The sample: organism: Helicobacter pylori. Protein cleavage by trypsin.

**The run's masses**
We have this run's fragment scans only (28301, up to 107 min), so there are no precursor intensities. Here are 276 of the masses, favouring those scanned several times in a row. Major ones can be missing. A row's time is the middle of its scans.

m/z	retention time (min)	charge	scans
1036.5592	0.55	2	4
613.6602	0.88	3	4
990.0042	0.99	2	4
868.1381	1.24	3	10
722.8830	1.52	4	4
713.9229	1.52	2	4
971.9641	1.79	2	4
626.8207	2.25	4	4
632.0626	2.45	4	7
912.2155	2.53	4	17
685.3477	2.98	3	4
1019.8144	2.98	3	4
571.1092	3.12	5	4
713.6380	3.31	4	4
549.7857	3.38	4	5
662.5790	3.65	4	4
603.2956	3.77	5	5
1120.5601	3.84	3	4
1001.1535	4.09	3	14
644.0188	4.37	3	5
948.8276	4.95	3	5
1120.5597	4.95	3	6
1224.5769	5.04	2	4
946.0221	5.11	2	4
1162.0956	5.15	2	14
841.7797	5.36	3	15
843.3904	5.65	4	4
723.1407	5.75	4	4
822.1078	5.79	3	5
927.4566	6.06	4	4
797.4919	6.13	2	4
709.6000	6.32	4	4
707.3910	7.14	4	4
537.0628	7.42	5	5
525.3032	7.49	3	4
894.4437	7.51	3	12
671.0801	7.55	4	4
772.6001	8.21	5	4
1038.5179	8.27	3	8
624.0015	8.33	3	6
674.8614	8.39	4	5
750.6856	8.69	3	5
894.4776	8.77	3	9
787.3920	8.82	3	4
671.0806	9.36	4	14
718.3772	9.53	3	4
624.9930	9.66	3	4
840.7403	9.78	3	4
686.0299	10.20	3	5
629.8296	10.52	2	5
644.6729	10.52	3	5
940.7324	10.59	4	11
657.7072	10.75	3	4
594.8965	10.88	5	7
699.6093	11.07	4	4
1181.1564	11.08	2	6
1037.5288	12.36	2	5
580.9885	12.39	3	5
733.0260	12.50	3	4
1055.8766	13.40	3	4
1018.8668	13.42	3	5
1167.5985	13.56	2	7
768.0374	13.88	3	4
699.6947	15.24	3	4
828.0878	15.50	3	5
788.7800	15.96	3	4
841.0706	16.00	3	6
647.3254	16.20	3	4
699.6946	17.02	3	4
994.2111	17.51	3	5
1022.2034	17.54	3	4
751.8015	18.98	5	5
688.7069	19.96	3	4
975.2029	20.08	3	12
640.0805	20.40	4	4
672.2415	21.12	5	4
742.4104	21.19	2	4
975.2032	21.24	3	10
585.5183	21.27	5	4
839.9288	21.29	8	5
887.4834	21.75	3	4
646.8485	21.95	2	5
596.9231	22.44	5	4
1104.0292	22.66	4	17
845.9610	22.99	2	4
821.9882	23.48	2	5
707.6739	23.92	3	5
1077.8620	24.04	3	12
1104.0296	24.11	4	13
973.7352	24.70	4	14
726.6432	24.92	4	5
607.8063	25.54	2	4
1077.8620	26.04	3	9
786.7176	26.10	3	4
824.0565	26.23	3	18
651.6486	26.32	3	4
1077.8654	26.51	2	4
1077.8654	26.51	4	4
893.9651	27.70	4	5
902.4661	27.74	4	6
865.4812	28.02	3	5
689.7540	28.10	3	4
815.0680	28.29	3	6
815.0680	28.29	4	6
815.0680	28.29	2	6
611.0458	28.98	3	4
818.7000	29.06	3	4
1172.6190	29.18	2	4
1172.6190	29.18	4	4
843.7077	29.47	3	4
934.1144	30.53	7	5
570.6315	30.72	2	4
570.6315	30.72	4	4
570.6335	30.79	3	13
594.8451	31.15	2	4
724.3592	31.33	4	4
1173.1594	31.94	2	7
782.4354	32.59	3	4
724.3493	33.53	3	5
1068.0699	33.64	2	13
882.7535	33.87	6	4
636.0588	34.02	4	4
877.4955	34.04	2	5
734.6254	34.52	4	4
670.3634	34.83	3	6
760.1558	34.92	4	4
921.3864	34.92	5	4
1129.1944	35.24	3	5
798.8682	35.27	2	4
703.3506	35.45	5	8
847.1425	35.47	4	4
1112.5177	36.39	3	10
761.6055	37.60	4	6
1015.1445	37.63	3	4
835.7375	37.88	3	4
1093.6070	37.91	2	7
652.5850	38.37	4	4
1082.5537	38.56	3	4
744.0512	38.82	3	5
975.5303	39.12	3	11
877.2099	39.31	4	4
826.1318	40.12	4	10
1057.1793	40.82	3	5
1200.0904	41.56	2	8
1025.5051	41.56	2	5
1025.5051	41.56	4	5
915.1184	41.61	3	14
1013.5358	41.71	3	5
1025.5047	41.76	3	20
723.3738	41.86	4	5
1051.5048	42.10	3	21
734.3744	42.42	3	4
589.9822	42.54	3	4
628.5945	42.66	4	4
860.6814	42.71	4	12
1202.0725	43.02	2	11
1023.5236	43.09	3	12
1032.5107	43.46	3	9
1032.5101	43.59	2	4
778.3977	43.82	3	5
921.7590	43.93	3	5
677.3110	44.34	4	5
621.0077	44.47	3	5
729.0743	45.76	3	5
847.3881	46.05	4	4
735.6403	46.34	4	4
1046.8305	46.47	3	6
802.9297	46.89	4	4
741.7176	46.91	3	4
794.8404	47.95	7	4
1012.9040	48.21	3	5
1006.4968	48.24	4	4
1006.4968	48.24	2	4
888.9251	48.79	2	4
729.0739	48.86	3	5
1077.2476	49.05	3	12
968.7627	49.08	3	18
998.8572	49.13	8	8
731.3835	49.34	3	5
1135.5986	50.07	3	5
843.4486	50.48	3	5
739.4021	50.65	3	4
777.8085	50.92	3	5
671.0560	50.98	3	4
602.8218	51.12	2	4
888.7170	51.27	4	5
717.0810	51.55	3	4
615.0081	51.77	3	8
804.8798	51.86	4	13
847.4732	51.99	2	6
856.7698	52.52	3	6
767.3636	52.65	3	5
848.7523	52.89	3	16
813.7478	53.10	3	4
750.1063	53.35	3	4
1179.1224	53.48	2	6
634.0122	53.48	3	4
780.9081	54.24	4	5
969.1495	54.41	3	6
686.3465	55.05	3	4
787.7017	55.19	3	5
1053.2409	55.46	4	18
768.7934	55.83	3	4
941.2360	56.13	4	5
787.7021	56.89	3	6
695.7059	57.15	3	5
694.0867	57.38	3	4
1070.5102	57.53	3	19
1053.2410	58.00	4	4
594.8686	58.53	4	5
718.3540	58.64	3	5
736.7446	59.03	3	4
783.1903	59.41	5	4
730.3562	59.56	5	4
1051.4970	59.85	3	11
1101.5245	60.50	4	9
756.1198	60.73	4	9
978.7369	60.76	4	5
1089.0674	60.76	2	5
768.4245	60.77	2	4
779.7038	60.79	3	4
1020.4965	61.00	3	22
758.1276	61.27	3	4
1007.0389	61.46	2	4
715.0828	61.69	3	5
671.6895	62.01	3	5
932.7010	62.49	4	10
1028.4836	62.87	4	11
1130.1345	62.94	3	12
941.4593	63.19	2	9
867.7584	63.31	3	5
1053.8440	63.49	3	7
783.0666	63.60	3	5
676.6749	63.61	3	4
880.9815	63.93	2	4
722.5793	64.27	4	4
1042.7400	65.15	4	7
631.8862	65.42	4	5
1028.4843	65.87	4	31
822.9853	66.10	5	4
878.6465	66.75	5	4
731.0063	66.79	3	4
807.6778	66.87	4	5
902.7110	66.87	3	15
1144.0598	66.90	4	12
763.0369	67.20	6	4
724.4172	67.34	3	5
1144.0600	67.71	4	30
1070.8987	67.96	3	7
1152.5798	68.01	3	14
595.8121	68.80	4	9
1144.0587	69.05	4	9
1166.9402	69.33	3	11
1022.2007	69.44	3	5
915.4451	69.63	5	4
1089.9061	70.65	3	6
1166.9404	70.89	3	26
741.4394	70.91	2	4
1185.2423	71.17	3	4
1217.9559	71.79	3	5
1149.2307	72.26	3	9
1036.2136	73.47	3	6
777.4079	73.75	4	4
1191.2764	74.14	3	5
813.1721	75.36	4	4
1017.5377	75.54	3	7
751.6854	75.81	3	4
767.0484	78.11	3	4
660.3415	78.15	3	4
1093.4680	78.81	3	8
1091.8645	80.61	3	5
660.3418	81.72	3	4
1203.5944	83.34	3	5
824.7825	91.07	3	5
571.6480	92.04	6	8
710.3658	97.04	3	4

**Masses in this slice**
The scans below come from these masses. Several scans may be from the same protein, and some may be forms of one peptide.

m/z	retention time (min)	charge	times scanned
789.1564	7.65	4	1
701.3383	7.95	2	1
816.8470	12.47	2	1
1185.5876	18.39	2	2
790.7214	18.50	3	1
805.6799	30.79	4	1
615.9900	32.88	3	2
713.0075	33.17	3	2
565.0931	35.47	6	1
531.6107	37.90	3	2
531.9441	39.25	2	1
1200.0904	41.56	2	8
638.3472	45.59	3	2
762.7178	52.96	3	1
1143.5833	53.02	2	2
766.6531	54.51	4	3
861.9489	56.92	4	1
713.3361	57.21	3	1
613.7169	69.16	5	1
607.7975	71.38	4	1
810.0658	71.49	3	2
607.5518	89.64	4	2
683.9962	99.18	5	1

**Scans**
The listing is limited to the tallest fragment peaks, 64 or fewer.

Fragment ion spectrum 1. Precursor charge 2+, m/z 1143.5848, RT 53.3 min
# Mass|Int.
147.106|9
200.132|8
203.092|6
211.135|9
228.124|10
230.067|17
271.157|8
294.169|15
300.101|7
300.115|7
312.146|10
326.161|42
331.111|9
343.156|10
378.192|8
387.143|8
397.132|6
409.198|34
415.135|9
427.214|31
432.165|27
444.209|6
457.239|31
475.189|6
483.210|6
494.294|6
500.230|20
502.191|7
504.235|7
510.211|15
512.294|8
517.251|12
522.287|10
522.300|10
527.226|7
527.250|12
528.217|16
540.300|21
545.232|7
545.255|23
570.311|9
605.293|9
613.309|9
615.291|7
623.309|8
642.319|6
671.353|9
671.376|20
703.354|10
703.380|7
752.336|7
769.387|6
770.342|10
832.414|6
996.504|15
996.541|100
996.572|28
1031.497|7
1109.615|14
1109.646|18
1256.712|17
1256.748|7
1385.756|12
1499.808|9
Peak assignments: y3 +YFK at 457.24 | y5 +TI at 671.38 | y8 +PLD at 996.54 | y9 +L at 1109.62 | y10 +F at 1256.71 | y11 +E at 1385.76 | b4 at 432.17 | b5 +L at 545.26 | b3-H2O at 300.12 | b5-H2O at 527.25 | b7-H2O at 769.39 | b7-NH3 at 770.34 | TDNL internal at 444.21 | PLDTI internal at 540.30
Peptide candidates: {"TTDNLLENEFLPLDTIYFK": "65%", "TTDNLLENEFLPLDTLYFK": "20%"}
Mass alone cannot separate the I and L versions.

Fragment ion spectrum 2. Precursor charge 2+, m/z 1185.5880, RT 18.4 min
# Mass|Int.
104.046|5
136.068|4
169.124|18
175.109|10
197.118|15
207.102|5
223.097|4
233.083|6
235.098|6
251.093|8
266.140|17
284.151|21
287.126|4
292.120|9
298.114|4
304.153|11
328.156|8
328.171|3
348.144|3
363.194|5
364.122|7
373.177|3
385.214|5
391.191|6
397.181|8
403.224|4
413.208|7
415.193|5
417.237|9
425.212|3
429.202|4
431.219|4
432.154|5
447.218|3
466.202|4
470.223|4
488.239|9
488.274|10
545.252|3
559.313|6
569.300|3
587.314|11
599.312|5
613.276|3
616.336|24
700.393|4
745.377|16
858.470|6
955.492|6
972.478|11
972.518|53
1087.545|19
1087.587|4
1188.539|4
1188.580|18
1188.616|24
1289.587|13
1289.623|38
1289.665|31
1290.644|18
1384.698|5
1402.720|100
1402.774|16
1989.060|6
Peak assignments: y3 +IER at 417.24 | y4 +A at 488.27 | y5 +Q at 616.34 | y6 +E at 745.38 | y7 +I at 858.47 | y8 +N at 972.52 | y9 +D at 1087.55 | y10 +T at 1188.58 | y11 +T at 1289.62 | y12 +L at 1402.72 | y18 at 1989.06 | y5-NH3 at 599.31 | y8-NH3 at 955.49 | y12-H2O at 1384.70 | PVSFGV internal at 587.31
Peptide candidates: {"YSMPVSFGVLTTDNIEQAIER": "99%"}

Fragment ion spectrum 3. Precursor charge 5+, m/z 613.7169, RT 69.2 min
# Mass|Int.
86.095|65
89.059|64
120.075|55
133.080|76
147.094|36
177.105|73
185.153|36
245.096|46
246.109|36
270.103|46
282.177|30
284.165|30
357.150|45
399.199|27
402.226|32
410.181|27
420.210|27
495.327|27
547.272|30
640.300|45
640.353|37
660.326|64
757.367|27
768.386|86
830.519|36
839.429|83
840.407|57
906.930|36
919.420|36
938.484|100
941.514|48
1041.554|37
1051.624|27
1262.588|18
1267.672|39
Peak assignments: y3 +DHK at 399.20 | y5 +LQ at 640.35 | y7 +GA at 768.39 | y8 +A at 839.43 | y12 at 1267.67 | b10 at 1041.55 | y18-H2O^2 at 840.41 | SAS internal at 246.11 | L/I immonium at 86.10
Peptide candidates: {"APYTDLPIAVLVNGGSASASEIVAGALQDHK": "60%"}

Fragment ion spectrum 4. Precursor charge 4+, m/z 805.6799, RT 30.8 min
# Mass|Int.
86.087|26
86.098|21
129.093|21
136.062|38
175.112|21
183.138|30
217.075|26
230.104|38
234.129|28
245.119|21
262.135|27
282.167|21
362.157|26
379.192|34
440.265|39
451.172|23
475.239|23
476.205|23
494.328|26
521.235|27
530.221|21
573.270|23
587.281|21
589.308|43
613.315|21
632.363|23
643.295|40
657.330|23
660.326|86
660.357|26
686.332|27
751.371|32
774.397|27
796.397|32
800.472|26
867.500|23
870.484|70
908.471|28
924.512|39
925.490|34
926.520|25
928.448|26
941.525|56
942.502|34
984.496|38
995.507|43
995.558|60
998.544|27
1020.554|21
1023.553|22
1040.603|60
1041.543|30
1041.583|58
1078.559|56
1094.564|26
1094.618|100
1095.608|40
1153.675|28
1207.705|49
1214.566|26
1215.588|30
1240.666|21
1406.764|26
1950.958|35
Peak assignments: y7 at 867.50 | y8 +G at 924.51 | y9 +A at 995.56 | y10 +V at 1094.62 | y11 +I at 1207.71 | b8 at 870.48 | b9 +A at 941.53 | b10 +V at 1040.60 | b11 +L at 1153.68 | y12-NH3^2 at 660.36 | b10-NH3 at 1023.55 | PYTNL internal at 589.31 | L/I immonium at 86.10
Peptide candidates: {"APYTNLPIAVLVNGGSASASEIVAGALQDHKR": "90%"}

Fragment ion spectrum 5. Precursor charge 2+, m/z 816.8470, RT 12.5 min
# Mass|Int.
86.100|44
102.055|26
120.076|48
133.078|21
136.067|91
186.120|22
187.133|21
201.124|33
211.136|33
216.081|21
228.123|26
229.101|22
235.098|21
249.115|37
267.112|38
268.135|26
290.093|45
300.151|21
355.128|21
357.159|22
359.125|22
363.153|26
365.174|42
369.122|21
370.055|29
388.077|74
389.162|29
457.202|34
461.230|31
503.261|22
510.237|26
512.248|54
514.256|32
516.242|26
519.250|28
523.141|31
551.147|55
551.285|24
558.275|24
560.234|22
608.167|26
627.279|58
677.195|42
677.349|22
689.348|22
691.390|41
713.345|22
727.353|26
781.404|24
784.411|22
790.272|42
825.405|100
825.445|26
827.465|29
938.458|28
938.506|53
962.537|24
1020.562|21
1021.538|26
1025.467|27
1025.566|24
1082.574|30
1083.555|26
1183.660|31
Peak assignments: y4 at 512.25 | y5 +D at 627.28 | y7 +VV at 825.41 | y8 +I at 938.51 | y10 +GS at 1082.57 | b3 +C[Pyro-carbamidomethyl]DE at 388.08 | b4 +Y at 551.15 | b5 +G at 608.17 | b6-H2O at 677.20 | b7-H2O at 790.27 | E immonium at 102.06
Peptide candidates: {"C[Pyro-carbamidomethyl]DEYGSIVVDFSMK": "70%"}

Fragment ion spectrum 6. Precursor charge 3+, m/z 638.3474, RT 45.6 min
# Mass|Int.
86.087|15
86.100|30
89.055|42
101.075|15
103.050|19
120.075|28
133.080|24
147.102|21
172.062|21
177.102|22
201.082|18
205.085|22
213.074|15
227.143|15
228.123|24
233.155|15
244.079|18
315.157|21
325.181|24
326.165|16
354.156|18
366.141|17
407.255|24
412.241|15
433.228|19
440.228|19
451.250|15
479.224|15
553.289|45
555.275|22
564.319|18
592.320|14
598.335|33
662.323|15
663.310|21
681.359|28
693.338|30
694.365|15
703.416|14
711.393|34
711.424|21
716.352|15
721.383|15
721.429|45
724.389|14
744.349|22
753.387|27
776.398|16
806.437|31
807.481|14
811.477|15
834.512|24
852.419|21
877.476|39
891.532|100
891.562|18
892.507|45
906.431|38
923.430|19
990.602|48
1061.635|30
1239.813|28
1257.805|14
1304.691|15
Peak assignments: y6 at 721.43 | y7 +L at 834.51 | y8 +G at 891.53 | y9 +V at 990.60 | y10 +A at 1061.64 | b9 at 852.42 | y6-H2O at 703.42 | b5-H2O at 366.14 | b6-H2O at 479.22 | b7-H2O at 592.32 | b10-NH3 at 906.43
Peptide candidates: {"GN[Deamidated]PGGLLNQAVGLSNLFIK": "75%", "GNPGGLLN[Deamidated]QAVGLSNLFIK": "10%"}
The doubt is over which residue is modified.

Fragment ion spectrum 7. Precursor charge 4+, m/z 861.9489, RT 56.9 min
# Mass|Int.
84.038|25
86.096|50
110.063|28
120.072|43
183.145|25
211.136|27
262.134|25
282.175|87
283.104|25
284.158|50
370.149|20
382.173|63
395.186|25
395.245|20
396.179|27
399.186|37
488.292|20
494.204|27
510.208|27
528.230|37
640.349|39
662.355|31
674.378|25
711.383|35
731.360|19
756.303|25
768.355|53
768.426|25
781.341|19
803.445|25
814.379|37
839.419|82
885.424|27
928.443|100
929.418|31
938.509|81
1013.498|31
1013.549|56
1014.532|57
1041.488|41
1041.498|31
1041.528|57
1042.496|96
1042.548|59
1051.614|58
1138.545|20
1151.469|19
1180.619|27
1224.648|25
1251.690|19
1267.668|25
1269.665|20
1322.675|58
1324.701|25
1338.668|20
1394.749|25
Peak assignments: y5 at 640.35 | y6 +A at 711.38 | y9 +VAG at 938.51 | y11 +EI at 1180.62 | y12 +S at 1267.67 | b8 at 814.38 | b9 +N at 928.44 | b10 +L at 1041.50 | b11 +P at 1138.55 | b13 +IA at 1322.68 | y3-NH3 at 382.17 | b8-NH3^2 at 399.19 | L/I immonium at 86.10
Peptide candidates: {"AN[Ammonia-loss]GRAPYTNLPIAVLVNGGSASASEIVAGALQDHK": "30%", "ANGRAPYTN[Ammonia-loss]LPIAVLVNGGSASASEIVAGALQDHK": "5%"}
The doubt is over which residue is modified.

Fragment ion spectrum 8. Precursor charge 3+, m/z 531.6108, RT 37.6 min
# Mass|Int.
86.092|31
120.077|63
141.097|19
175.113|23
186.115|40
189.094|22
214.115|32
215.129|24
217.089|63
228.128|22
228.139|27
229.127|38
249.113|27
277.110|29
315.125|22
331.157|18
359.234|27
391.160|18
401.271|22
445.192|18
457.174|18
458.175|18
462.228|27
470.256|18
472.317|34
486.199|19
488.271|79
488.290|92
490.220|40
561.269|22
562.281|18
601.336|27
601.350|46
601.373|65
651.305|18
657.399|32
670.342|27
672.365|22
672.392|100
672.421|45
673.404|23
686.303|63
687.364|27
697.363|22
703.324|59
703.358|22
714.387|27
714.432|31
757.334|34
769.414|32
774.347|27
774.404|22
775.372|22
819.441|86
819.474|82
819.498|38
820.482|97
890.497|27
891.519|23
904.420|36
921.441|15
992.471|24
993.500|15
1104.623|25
Peak assignments: y1 +R at 175.11 | y3 +IA at 359.23 | y4 +E at 488.29 | y5 +L at 601.37 | y6 +A at 672.39 | y7 +F at 819.47 | y8 +A at 890.50 | b2 +NV at 214.12 | b4 +FE at 490.22 | b6 +NV at 703.32 | b8 +AF at 921.44 | b9 +A at 992.47 | y2-NH3 at 229.13 | b6-NH3 at 686.30 | b7-NH3 at 757.33 | b8-NH3 at 904.42 | a4 at 462.23 | L/I immonium at 86.09 | F immonium at 120.08
Peptide candidates: {"NVFENVAFALEIAR": "99%"}

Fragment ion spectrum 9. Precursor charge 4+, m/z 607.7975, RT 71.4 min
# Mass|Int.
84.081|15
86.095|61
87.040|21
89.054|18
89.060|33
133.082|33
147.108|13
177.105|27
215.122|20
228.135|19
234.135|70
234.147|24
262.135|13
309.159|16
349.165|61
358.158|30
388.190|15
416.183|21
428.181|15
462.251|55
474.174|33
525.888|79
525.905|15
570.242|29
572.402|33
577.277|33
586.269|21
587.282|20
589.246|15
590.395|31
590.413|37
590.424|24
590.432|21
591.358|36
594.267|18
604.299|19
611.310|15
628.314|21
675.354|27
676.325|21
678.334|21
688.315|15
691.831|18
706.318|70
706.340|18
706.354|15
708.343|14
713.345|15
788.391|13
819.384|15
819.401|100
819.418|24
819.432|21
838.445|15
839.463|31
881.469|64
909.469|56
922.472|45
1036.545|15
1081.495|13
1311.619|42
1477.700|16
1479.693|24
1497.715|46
Peak assignments: y3 +N[Deamidated]SK at 349.17 | y4 +L at 462.25 | y5 +D at 577.28 | y6 +E at 706.32 | y7 +L at 819.40 | b13 at 1311.62 | LED internal at 358.16 | PIERD internal at 611.31 | K-NH3 immonium at 84.08 | L/I immonium at 86.10
Peptide candidates: {"GGPGFGDPIERDLNAILEDLN[Deamidated]SK": "90%"}

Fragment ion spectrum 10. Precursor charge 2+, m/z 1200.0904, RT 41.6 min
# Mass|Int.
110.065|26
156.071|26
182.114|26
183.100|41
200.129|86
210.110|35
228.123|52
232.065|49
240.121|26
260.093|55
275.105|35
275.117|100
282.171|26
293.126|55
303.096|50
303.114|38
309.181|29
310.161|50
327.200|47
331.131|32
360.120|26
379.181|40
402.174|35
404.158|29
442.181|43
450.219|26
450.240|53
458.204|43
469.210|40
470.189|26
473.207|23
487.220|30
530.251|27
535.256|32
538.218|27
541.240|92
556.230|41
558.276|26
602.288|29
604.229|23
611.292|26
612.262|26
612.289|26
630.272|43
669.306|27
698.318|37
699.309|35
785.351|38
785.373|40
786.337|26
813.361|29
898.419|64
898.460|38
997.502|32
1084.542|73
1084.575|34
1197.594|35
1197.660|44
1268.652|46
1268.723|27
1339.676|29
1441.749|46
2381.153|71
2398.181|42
Peak assignments: y4 at 535.26 | y5 +Y at 698.32 | y6 +S at 785.35 | y8 +VI at 997.50 | y9 +S at 1084.54 | y11 +AL at 1268.65 | y12 +A at 1339.68 | b3 +QVV at 327.20 | y3-H2O at 404.16 | b5-NH3 at 541.24 | b6-H2O at 611.29 | b7-NH3 at 699.31 | VC[Carbamidomethyl]AA internal at 402.17
Peptide candidates: {"QVVC[Carbamidomethyl]AASDGATAALSVISYLEHH": "90%"}

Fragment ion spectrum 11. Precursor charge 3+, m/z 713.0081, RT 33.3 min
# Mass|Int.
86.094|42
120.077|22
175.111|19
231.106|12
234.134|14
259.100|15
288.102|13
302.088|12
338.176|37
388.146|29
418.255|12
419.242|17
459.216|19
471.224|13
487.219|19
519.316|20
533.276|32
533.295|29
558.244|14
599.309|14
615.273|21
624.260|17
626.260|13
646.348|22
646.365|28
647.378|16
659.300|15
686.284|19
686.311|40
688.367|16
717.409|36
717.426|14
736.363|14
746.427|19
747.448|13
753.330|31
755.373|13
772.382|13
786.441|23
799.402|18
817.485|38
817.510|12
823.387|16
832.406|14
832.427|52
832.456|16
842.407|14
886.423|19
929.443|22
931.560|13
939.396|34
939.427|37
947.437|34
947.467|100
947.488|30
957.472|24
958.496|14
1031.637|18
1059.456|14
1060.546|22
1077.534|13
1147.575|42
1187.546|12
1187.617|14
Peak assignments: y3 +LMR at 419.24 | y4 +N at 533.30 | y5 +I at 646.37 | y6 +A at 717.41 | y7 +D at 832.43 | y8 +D at 947.47 | y9 +I at 1060.55 | y10 +S at 1147.58 | b4 at 471.22 | b5 +S at 558.24 | b6 +T at 659.30 | b7 +L at 772.38 | y8-H2O at 929.44 | L/I immonium at 86.09
Peptide candidates: {"INNESTLSMSIDDAINLMR": "99%"}
Further peaks fit a co-eluting peptide: REAEEAISAFTLAVQTALSK [z=3] - y5 at 519.32 | b5 at 615.27 | b6 at 686.31 | b8 at 886.42

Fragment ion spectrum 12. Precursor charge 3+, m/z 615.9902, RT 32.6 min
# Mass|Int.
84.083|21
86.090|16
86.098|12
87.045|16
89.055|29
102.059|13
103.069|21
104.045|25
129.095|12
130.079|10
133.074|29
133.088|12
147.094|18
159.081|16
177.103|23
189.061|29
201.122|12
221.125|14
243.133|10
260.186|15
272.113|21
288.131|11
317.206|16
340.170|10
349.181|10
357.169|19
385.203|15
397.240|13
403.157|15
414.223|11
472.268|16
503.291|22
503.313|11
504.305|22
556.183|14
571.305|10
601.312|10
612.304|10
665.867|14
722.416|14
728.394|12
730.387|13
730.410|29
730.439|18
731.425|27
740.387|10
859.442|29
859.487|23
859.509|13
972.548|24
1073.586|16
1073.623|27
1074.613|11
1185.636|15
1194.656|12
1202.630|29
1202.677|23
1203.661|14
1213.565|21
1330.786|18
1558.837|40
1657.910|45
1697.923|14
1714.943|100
Peak assignments: y4 at 503.29 | y6 +NL at 730.44 | y8 +LE at 972.55 | y9 +T at 1073.59 | y10 +E at 1202.63 | y11^2 +K at 665.87 | y12^2 +I at 722.42 | y13 +D at 1558.84 | y14 +V at 1657.91 | y15 +G at 1714.94 | b3 +MGV at 288.13 | b4 +D at 403.16 | y10-NH3 at 1185.64 | y15-NH3 at 1697.92 | b11-NH3 at 1213.57 | GVDI internal at 385.20 | L/I immonium at 86.10
Peptide candidates: {"MGVDIKETLENLWGLK": "99%"}

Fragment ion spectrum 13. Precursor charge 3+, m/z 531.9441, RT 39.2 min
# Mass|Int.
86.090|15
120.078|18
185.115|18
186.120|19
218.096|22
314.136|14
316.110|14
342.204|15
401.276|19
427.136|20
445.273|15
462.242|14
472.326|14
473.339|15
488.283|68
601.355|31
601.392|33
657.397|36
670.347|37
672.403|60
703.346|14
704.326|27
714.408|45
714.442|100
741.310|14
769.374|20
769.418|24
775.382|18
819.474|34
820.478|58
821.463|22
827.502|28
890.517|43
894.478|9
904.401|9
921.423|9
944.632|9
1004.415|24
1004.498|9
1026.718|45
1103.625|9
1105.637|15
Peak assignments: y4 at 488.28 | y6 +AL at 672.40 | y7 +F at 819.47 | y8 +A at 890.52 | y10 +NV at 1103.63 | b6 at 704.33 | F immonium at 120.08
Peptide candidates: {"DVFENVAFALEIAR": "90%"}

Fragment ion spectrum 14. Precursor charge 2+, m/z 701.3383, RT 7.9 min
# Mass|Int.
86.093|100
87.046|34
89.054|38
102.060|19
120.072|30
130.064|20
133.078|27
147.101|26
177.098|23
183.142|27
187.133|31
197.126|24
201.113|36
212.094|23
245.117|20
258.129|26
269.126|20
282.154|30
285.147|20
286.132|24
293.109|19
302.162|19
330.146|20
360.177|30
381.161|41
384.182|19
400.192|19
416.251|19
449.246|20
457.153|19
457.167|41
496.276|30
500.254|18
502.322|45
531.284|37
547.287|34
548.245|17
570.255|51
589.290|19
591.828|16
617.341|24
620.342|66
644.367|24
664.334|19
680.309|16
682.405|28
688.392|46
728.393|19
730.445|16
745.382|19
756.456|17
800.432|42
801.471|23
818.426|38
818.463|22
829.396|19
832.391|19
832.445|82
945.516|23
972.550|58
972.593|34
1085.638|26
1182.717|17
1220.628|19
Peak assignments: y3 +IQR at 416.25 | y4 +D at 531.28 | y5 +L at 644.37 | y7 +MG at 832.45 | y8 +L at 945.52 | b4 at 457.17 | b5 +L at 570.26 | L/I immonium at 86.09
Peptide candidates: {"[Gln->pyro-Glu]-QVDMLMGLDIQR": "90%"}

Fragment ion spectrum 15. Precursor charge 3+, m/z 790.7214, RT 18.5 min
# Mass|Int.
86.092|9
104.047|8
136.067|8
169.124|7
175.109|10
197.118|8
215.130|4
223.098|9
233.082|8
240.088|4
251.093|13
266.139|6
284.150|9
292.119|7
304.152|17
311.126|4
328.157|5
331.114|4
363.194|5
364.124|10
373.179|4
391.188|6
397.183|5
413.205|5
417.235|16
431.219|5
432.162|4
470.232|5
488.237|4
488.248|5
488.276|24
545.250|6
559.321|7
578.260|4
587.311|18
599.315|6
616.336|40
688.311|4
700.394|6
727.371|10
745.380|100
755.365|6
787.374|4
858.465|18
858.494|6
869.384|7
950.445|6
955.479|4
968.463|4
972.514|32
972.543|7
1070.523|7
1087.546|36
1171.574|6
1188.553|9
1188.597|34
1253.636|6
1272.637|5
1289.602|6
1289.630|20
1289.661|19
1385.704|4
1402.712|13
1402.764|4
Same neutral mass as scan 2, at another charge and at about the same time. Recurring here: scan 2's y5, y6, y7, y8, y9, y10, y11 and y12.
Peak assignments: y4 at 488.28 | y5 +Q at 616.34 | y6 +E at 745.38 | y7 +I at 858.47 | y8 +N at 972.51 | y9 +D at 1087.55 | y10 +T at 1188.60 | y11 +T at 1289.63 | y12 +L at 1402.71 | b5 at 578.26 | b8 +SFG at 869.38 | b9 +V at 968.46 | y5-NH3 at 599.32 | y6-H2O at 727.37 | y8-NH3 at 955.48 | y9-NH3 at 1070.52 | y10-NH3 at 1171.57 | y12-NH3 at 1385.70 | b9-H2O at 950.45 | PVSFG internal at 488.25
Peptide candidates: {"YSMPVSFGVLTTDNIEQAIER": "99%"}

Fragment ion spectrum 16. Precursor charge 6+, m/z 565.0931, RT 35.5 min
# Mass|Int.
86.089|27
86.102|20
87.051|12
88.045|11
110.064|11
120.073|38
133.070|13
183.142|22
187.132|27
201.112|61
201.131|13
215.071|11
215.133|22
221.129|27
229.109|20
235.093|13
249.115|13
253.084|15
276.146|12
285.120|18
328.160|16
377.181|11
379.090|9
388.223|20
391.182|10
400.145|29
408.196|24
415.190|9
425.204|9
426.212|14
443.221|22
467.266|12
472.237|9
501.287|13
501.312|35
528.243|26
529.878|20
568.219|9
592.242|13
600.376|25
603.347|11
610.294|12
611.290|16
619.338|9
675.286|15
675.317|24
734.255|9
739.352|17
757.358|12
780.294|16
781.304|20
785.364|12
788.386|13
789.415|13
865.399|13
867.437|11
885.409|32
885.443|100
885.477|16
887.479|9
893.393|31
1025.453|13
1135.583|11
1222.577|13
Peak assignments: y3 +DEK at 391.18 | y4 +H at 528.24 | y5 +F at 675.32 | y6 +I at 788.39 | y7 +P at 885.44 | y7^2 at 443.22 | y7-H2O at 867.44
Peptide candidates: {"DIFTNNDC[Carbamidomethyl]AIGNVHPC[Carbamidomethyl]DIMTLVPIFHDEK": "60%"}

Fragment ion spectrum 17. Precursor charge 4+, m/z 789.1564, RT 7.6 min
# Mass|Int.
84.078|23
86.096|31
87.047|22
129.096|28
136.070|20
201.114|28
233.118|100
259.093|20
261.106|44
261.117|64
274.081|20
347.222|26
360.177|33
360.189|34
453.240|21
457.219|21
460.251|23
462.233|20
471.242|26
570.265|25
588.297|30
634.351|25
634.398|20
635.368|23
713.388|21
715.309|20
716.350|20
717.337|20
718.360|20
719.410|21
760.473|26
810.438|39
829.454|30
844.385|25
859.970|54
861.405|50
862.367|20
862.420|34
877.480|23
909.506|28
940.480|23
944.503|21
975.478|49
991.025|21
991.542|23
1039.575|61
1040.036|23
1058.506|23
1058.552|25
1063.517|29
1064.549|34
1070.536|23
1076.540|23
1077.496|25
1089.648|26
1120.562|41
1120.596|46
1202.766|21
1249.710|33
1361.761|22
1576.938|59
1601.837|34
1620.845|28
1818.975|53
Peak assignments: y12 at 1120.60 | y14 +IK at 1361.76 | y16^2 +EE at 810.44 | y17^2 +V at 859.97 | y18^2 +V at 909.51 | y19^2 +Y at 991.03 | y20^2 +P at 1039.58 | b7 at 862.42 | b8 +L at 975.48 | b9 +T at 1076.54 | b12^2 +PYV at 718.36 | y16-H2O at 1601.84 | b7-H2O at 844.39 | b9-H2O at 1058.51 | L/I immonium at 86.10
Peptide candidates: {"NN[Deamidated]DKIEFLTPYVVEEIKGDASGVSSLSIK": "35%", "N[Deamidated]NDKIEFLTPYVVEEIKGDASGVSSLSIK": "30%"}
The doubt is over which residue is modified.

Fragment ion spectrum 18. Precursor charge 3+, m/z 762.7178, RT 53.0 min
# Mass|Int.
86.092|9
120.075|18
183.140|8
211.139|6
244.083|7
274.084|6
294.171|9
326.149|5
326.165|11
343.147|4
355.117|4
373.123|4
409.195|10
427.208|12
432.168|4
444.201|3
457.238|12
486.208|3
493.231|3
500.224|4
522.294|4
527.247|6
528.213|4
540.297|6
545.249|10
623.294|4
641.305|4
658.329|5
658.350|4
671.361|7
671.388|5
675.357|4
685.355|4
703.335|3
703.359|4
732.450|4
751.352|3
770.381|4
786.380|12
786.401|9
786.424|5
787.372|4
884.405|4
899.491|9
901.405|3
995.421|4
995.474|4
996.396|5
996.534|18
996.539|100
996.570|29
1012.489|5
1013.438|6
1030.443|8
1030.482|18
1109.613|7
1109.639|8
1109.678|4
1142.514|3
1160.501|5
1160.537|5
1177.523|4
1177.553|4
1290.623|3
Peak assignments: y3 +YFK at 457.24 | y5 +TI at 671.39 | y6 +D at 786.40 | y7 +L at 899.49 | y8 +P at 996.54 | y9 +L at 1109.61 | b4 at 432.17 | b5 +L at 545.25 | b6 +L at 658.35 | b7 +E at 787.37 | b9 +NE at 1030.48 | b10 +F at 1177.52 | b11 +L at 1290.62 | b5-H2O at 527.25 | b6-NH3 at 641.31 | b8-NH3 at 884.41 | b9-NH3 at 1013.44 | b10-NH3 at 1160.50 | DTIY internal at 493.23 | PLDTIY internal at 703.36
Peptide candidates: {"TTDNLLENEFLPLDTIYFK": "75%", "TTDNLLENEFLPLDTLYFK": "25%"}
Mass alone cannot separate the I and L versions.

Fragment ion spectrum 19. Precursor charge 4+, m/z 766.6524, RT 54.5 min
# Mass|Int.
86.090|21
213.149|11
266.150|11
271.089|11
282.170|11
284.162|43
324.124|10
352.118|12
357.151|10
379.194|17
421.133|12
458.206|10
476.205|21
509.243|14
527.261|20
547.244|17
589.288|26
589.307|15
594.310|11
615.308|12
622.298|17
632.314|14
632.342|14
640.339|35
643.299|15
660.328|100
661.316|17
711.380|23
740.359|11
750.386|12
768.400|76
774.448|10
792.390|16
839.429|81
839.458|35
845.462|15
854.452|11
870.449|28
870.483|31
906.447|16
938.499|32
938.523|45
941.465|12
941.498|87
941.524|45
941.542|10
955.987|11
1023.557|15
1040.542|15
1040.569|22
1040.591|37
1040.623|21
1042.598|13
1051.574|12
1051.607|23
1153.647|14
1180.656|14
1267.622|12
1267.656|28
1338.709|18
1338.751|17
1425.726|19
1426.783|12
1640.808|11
Relative to scan 4, this peptide measures about 156.11 Da lighter. Recurring here: that scan's b8. Shifted by that mass: scan 4's y7 to 711.38 (y6 here), y8 to 768.40 (y7 here), y9 to 839.43 (y8 here), y10 to 938.50 (y9 here), y11 to 1051.57 (y10 here).
Peak assignments: y4 at 527.26 | y5 +L at 640.34 | y6 +A at 711.38 | y7 +G at 768.40 | y8 +A at 839.43 | y9 +V at 938.50 | y10 +I at 1051.57 | y12 +SE at 1267.66 | y13 +A at 1338.71 | y14 +S at 1425.73 | y16^2 +SA at 792.39 | y17 +G at 1640.81 | y19^2 +NG at 906.45 | y20^2 +V at 955.99 | b5 at 547.24 | b6 +L at 660.33 | b8 +PI at 870.48 | b9 +A at 941.50 | b10 +V at 1040.57 | b11 +L at 1153.65 | y4-H2O at 509.24 | y7-H2O at 750.39 | b6-NH3 at 643.30 | b7-NH3 at 740.36 | b10-NH3 at 1023.56
Peptide candidates: {"APYTNLPIAVLVNGGSASASEIVAGALQDHK": "99%"}

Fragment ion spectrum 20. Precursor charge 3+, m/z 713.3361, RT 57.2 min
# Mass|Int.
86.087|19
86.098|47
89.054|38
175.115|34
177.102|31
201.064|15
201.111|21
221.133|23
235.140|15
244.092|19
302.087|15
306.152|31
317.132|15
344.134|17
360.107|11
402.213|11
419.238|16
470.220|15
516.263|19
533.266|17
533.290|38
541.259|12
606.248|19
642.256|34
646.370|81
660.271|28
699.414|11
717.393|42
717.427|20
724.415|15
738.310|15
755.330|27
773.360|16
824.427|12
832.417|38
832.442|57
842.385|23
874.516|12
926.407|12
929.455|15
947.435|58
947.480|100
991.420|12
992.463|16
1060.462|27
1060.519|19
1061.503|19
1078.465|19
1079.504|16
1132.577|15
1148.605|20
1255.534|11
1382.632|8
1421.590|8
Relative to scan 11, the neutral mass is about 0.98 Da heavier. Recurring here: that scan's y3, y4, y5, y6, y7 and y8. Shifted by that mass: scan 11's b6 to 660.27, b7 to 773.36.
Peak assignments: y1 +R at 175.12 | y2 +M at 306.15 | y3 +L at 419.24 | y4 +N at 533.29 | y5 +I at 646.37 | y6 +A at 717.39 | y7 +D at 832.44 | y8 +D at 947.48 | y9 +I at 1060.52 | b6 at 660.27 | b7 +L at 773.36 | b9 +SM at 991.42 | b10 +S at 1078.47 | b13 +IDD at 1421.59 | y3-NH3 at 402.21 | y4-NH3 at 516.26 | y8-H2O at 929.46 | b6-H2O at 642.26 | b8-H2O at 842.39 | b10-H2O at 1060.46 | L/I immonium at 86.10
Peptide candidates: {"IN[Deamidated]NESTLSMSIDDAINLMR": "65%", "INN[Deamidated]ESTLSMSIDDAINLMR": "30%"}
The doubt is over which residue is modified.

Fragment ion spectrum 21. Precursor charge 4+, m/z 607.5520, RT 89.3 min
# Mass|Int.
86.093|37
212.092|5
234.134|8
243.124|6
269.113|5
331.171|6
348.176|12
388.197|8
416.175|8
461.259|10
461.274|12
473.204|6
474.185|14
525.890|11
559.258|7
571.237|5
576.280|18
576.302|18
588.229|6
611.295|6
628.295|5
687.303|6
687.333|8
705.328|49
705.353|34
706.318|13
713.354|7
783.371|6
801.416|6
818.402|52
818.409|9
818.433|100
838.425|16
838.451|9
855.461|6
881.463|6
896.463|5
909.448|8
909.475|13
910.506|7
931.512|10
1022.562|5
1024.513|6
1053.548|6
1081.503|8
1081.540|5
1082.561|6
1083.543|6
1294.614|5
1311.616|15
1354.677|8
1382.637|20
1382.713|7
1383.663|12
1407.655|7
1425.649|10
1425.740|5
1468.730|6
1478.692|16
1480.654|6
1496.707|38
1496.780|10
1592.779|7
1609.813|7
Relative to scan 9, the neutral mass is about 0.98 Da lighter. Recurring here: scan 9's b13. Moved by the same mass: that scan's y4 to 461.27, y5 to 576.30, y6 to 705.35, y7 to 818.43.
Peak assignments: y4 at 461.27 | y5 +D at 576.30 | y6 +E at 705.35 | y7 +L at 818.43 | y8 +I at 931.51 | b11 at 1083.54 | b13 +DL at 1311.62 | b14 +N at 1425.65 | b14^2 at 713.35 | b15 +A at 1496.71 | b16 +I at 1609.81 | y6-H2O at 687.33 | y7-NH3 at 801.42 | b13-NH3 at 1294.61 | b14-H2O at 1407.66 | b15-H2O at 1478.69 | b16-NH3 at 1592.78 | a15 at 1468.73
Peptide candidates: {"GGPGFGDPIERDLNAILEDLNSK": "90%"}

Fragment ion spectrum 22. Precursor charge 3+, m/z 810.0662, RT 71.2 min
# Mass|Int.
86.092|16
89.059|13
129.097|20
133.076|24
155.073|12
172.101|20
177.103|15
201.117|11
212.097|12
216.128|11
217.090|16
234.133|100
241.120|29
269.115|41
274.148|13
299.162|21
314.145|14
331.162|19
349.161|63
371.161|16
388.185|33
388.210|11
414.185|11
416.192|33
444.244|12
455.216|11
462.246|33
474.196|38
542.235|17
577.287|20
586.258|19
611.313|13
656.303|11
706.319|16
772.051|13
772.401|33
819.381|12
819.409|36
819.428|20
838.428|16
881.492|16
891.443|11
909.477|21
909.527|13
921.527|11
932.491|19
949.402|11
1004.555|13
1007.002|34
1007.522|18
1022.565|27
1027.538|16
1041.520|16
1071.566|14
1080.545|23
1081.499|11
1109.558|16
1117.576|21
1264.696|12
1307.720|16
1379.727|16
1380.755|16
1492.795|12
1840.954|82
Same neutral mass as scan 9, in a different charge state and at about the same time. Shared peaks include that scan's y5, y6 and y7.
Peak assignments: y5 at 577.29 | y6 +E at 706.32 | y7 +L at 819.41 | y8 +I at 932.49 | y10 +NA at 1117.58 | y16 at 1840.95 | y18^2 +GD at 1007.00 | y19^2 +F at 1080.55 | y21^3 +PG at 772.05 | b5 at 416.19 | y3-H2O at 331.16 | y4-H2O at 444.24 | DPIE internal at 455.22 | PGFGD internal at 474.20 | PIERD internal at 611.31
Peptide candidates: {"GGPGFGDPIERDLNAILEDLN[Deamidated]SK": "80%"}

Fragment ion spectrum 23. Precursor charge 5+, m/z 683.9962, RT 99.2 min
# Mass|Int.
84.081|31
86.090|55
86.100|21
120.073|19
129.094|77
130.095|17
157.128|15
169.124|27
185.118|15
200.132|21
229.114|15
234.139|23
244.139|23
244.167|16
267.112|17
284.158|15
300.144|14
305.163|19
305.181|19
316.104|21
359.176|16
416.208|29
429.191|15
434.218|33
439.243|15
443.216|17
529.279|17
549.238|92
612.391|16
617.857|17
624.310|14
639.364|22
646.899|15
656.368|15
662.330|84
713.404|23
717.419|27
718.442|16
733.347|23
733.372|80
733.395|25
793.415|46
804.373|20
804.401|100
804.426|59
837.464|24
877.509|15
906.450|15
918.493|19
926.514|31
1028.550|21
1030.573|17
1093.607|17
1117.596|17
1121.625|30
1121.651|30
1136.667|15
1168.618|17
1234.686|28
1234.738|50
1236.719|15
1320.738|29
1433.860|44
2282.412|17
Peak assignments: y2 +SK at 234.14 | y3 +A at 305.18 | y4 +E at 434.22 | y5 +D at 549.24 | y6 +I at 662.33 | y7 +A at 733.37 | y8 +A at 804.40 | y10 +IL at 1030.57 | y11 +S at 1117.60 | y16^2 at 837.46 | b12 at 1320.74 | b13 +L at 1433.86 | b13^2 at 717.42 | y4-H2O at 416.21 | AIDE internal at 429.19 | PVLESL internal at 639.36 | K-NH3 immonium at 84.08
Peptide candidates: {"AKPVLEDLRQGLLPVLESLKVSILAAIDEASK": "90%"}

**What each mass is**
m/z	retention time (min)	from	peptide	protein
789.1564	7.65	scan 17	NN[Deamidated]DKIEFLTPYVVEEIKGDASGVSSLSIK (only a guess)	trxB, if the peptide is right
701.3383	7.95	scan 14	[Gln->pyro-Glu]-QVDMLMGLDIQR	NYN domain-containing protein (A0A0B2ENM6)
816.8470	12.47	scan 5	C[Pyro-carbamidomethyl]DEYGSIVVDFSMK (uncertain)	trxB, if the peptide is right
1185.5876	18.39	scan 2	YSMPVSFGVLTTDNIEQAIER	ribH
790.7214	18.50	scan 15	YSMPVSFGVLTTDNIEQAIER	ribH
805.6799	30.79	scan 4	APYTNLPIAVLVNGGSASASEIVAGALQDHKR	Carboxyl-terminal protease (A0A6F8E842)
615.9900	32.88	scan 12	MGVDIKETLENLWGLK	Type III restriction-modification system methylation subunit (A0A6F8EHL7)
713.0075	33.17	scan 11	INNESTLSMSIDDAINLMR	Carboxyl-terminal protease (A0A6F8E842)
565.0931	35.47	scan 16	DIFTNNDC[Carbamidomethyl]AIGNVHPC[Carbamidomethyl]DIMTLVPIFHDEK (uncertain)	Acetone carboxylase subunit alpha (A0ABD4B4G7), if the peptide is right
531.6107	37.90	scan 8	NVFENVAFALEIAR	Cell division ATP-binding protein FtsE (A0A496JGQ0)
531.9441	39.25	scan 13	DVFENVAFALEIAR	Cell division ATP-binding protein FtsE (A0A496JGQ0) (or a close relative)
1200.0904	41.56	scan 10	QVVC[Carbamidomethyl]AASDGATAALSVISYLEHH	trxB
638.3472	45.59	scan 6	GN[Deamidated]PGGLLNQAVGLSNLFIK (uncertain)	Carboxyl-terminal protease (A0A6F8E842), if the peptide is right
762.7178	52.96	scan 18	TTDNLLENEFLPLDTIYFK (I or L uncertain)	Type III restriction-modification system methylation subunit (A0A6F8EHL7)
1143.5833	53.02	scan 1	TTDNLLENEFLPLDTIYFK (I or L uncertain)	Type III restriction-modification system methylation subunit (A0A6F8EHL7)
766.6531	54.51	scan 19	APYTNLPIAVLVNGGSASASEIVAGALQDHK	Carboxyl-terminal protease (A0A6F8E842)
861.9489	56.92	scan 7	AN[Ammonia-loss]GRAPYTNLPIAVLVNGGSASASEIVAGALQDHK (only a guess)	Carboxyl-terminal protease (A0A6F8E842), if the peptide is right
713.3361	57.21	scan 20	IN[Deamidated]NESTLSMSIDDAINLMR (site uncertain)	Carboxyl-terminal protease (A0A6F8E842)
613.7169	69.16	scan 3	APYTDLPIAVLVNGGSASASEIVAGALQDHK (uncertain)	Carboxyl-terminal protease (A0A6F8E842) (or a close relative), if the peptide is right
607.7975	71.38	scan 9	GGPGFGDPIERDLNAILEDLN[Deamidated]SK	Acetone carboxylase subunit alpha (A0ABD4B4G7)
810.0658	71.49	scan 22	GGPGFGDPIERDLNAILEDLN[Deamidated]SK (uncertain)	Acetone carboxylase subunit alpha (A0ABD4B4G7), if the peptide is right
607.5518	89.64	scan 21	GGPGFGDPIERDLNAILEDLNSK	Acetone carboxylase subunit alpha (A0ABD4B4G7)
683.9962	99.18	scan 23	AKPVLEDLRQGLLPVLESLKVSILAAIDEASK	APOA1 of Bos taurus, a contaminant

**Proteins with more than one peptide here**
- Scans 1, 12 and 18: 2 peptides of Type III restriction-modification system methylation subunit (A0A6F8EHL7). These scans cover residues 341-359 and 762-777 of its 807 residues.
- Scans 4, 11, 19 and 20: 3 peptides of Carboxyl-terminal protease (A0A6F8E842). These scans cover residues 144-162 and 283-314 of its 454 residues. Scans 3, 6 and 7 may belong here too.
- Scans 8 and 13: 2 peptides of Cell division ATP-binding protein FtsE (DD776_00335, A0A496JGQ0). These scans cover residues 96-109 of its 327 residues. 1 of the peptides could also come from a close relative.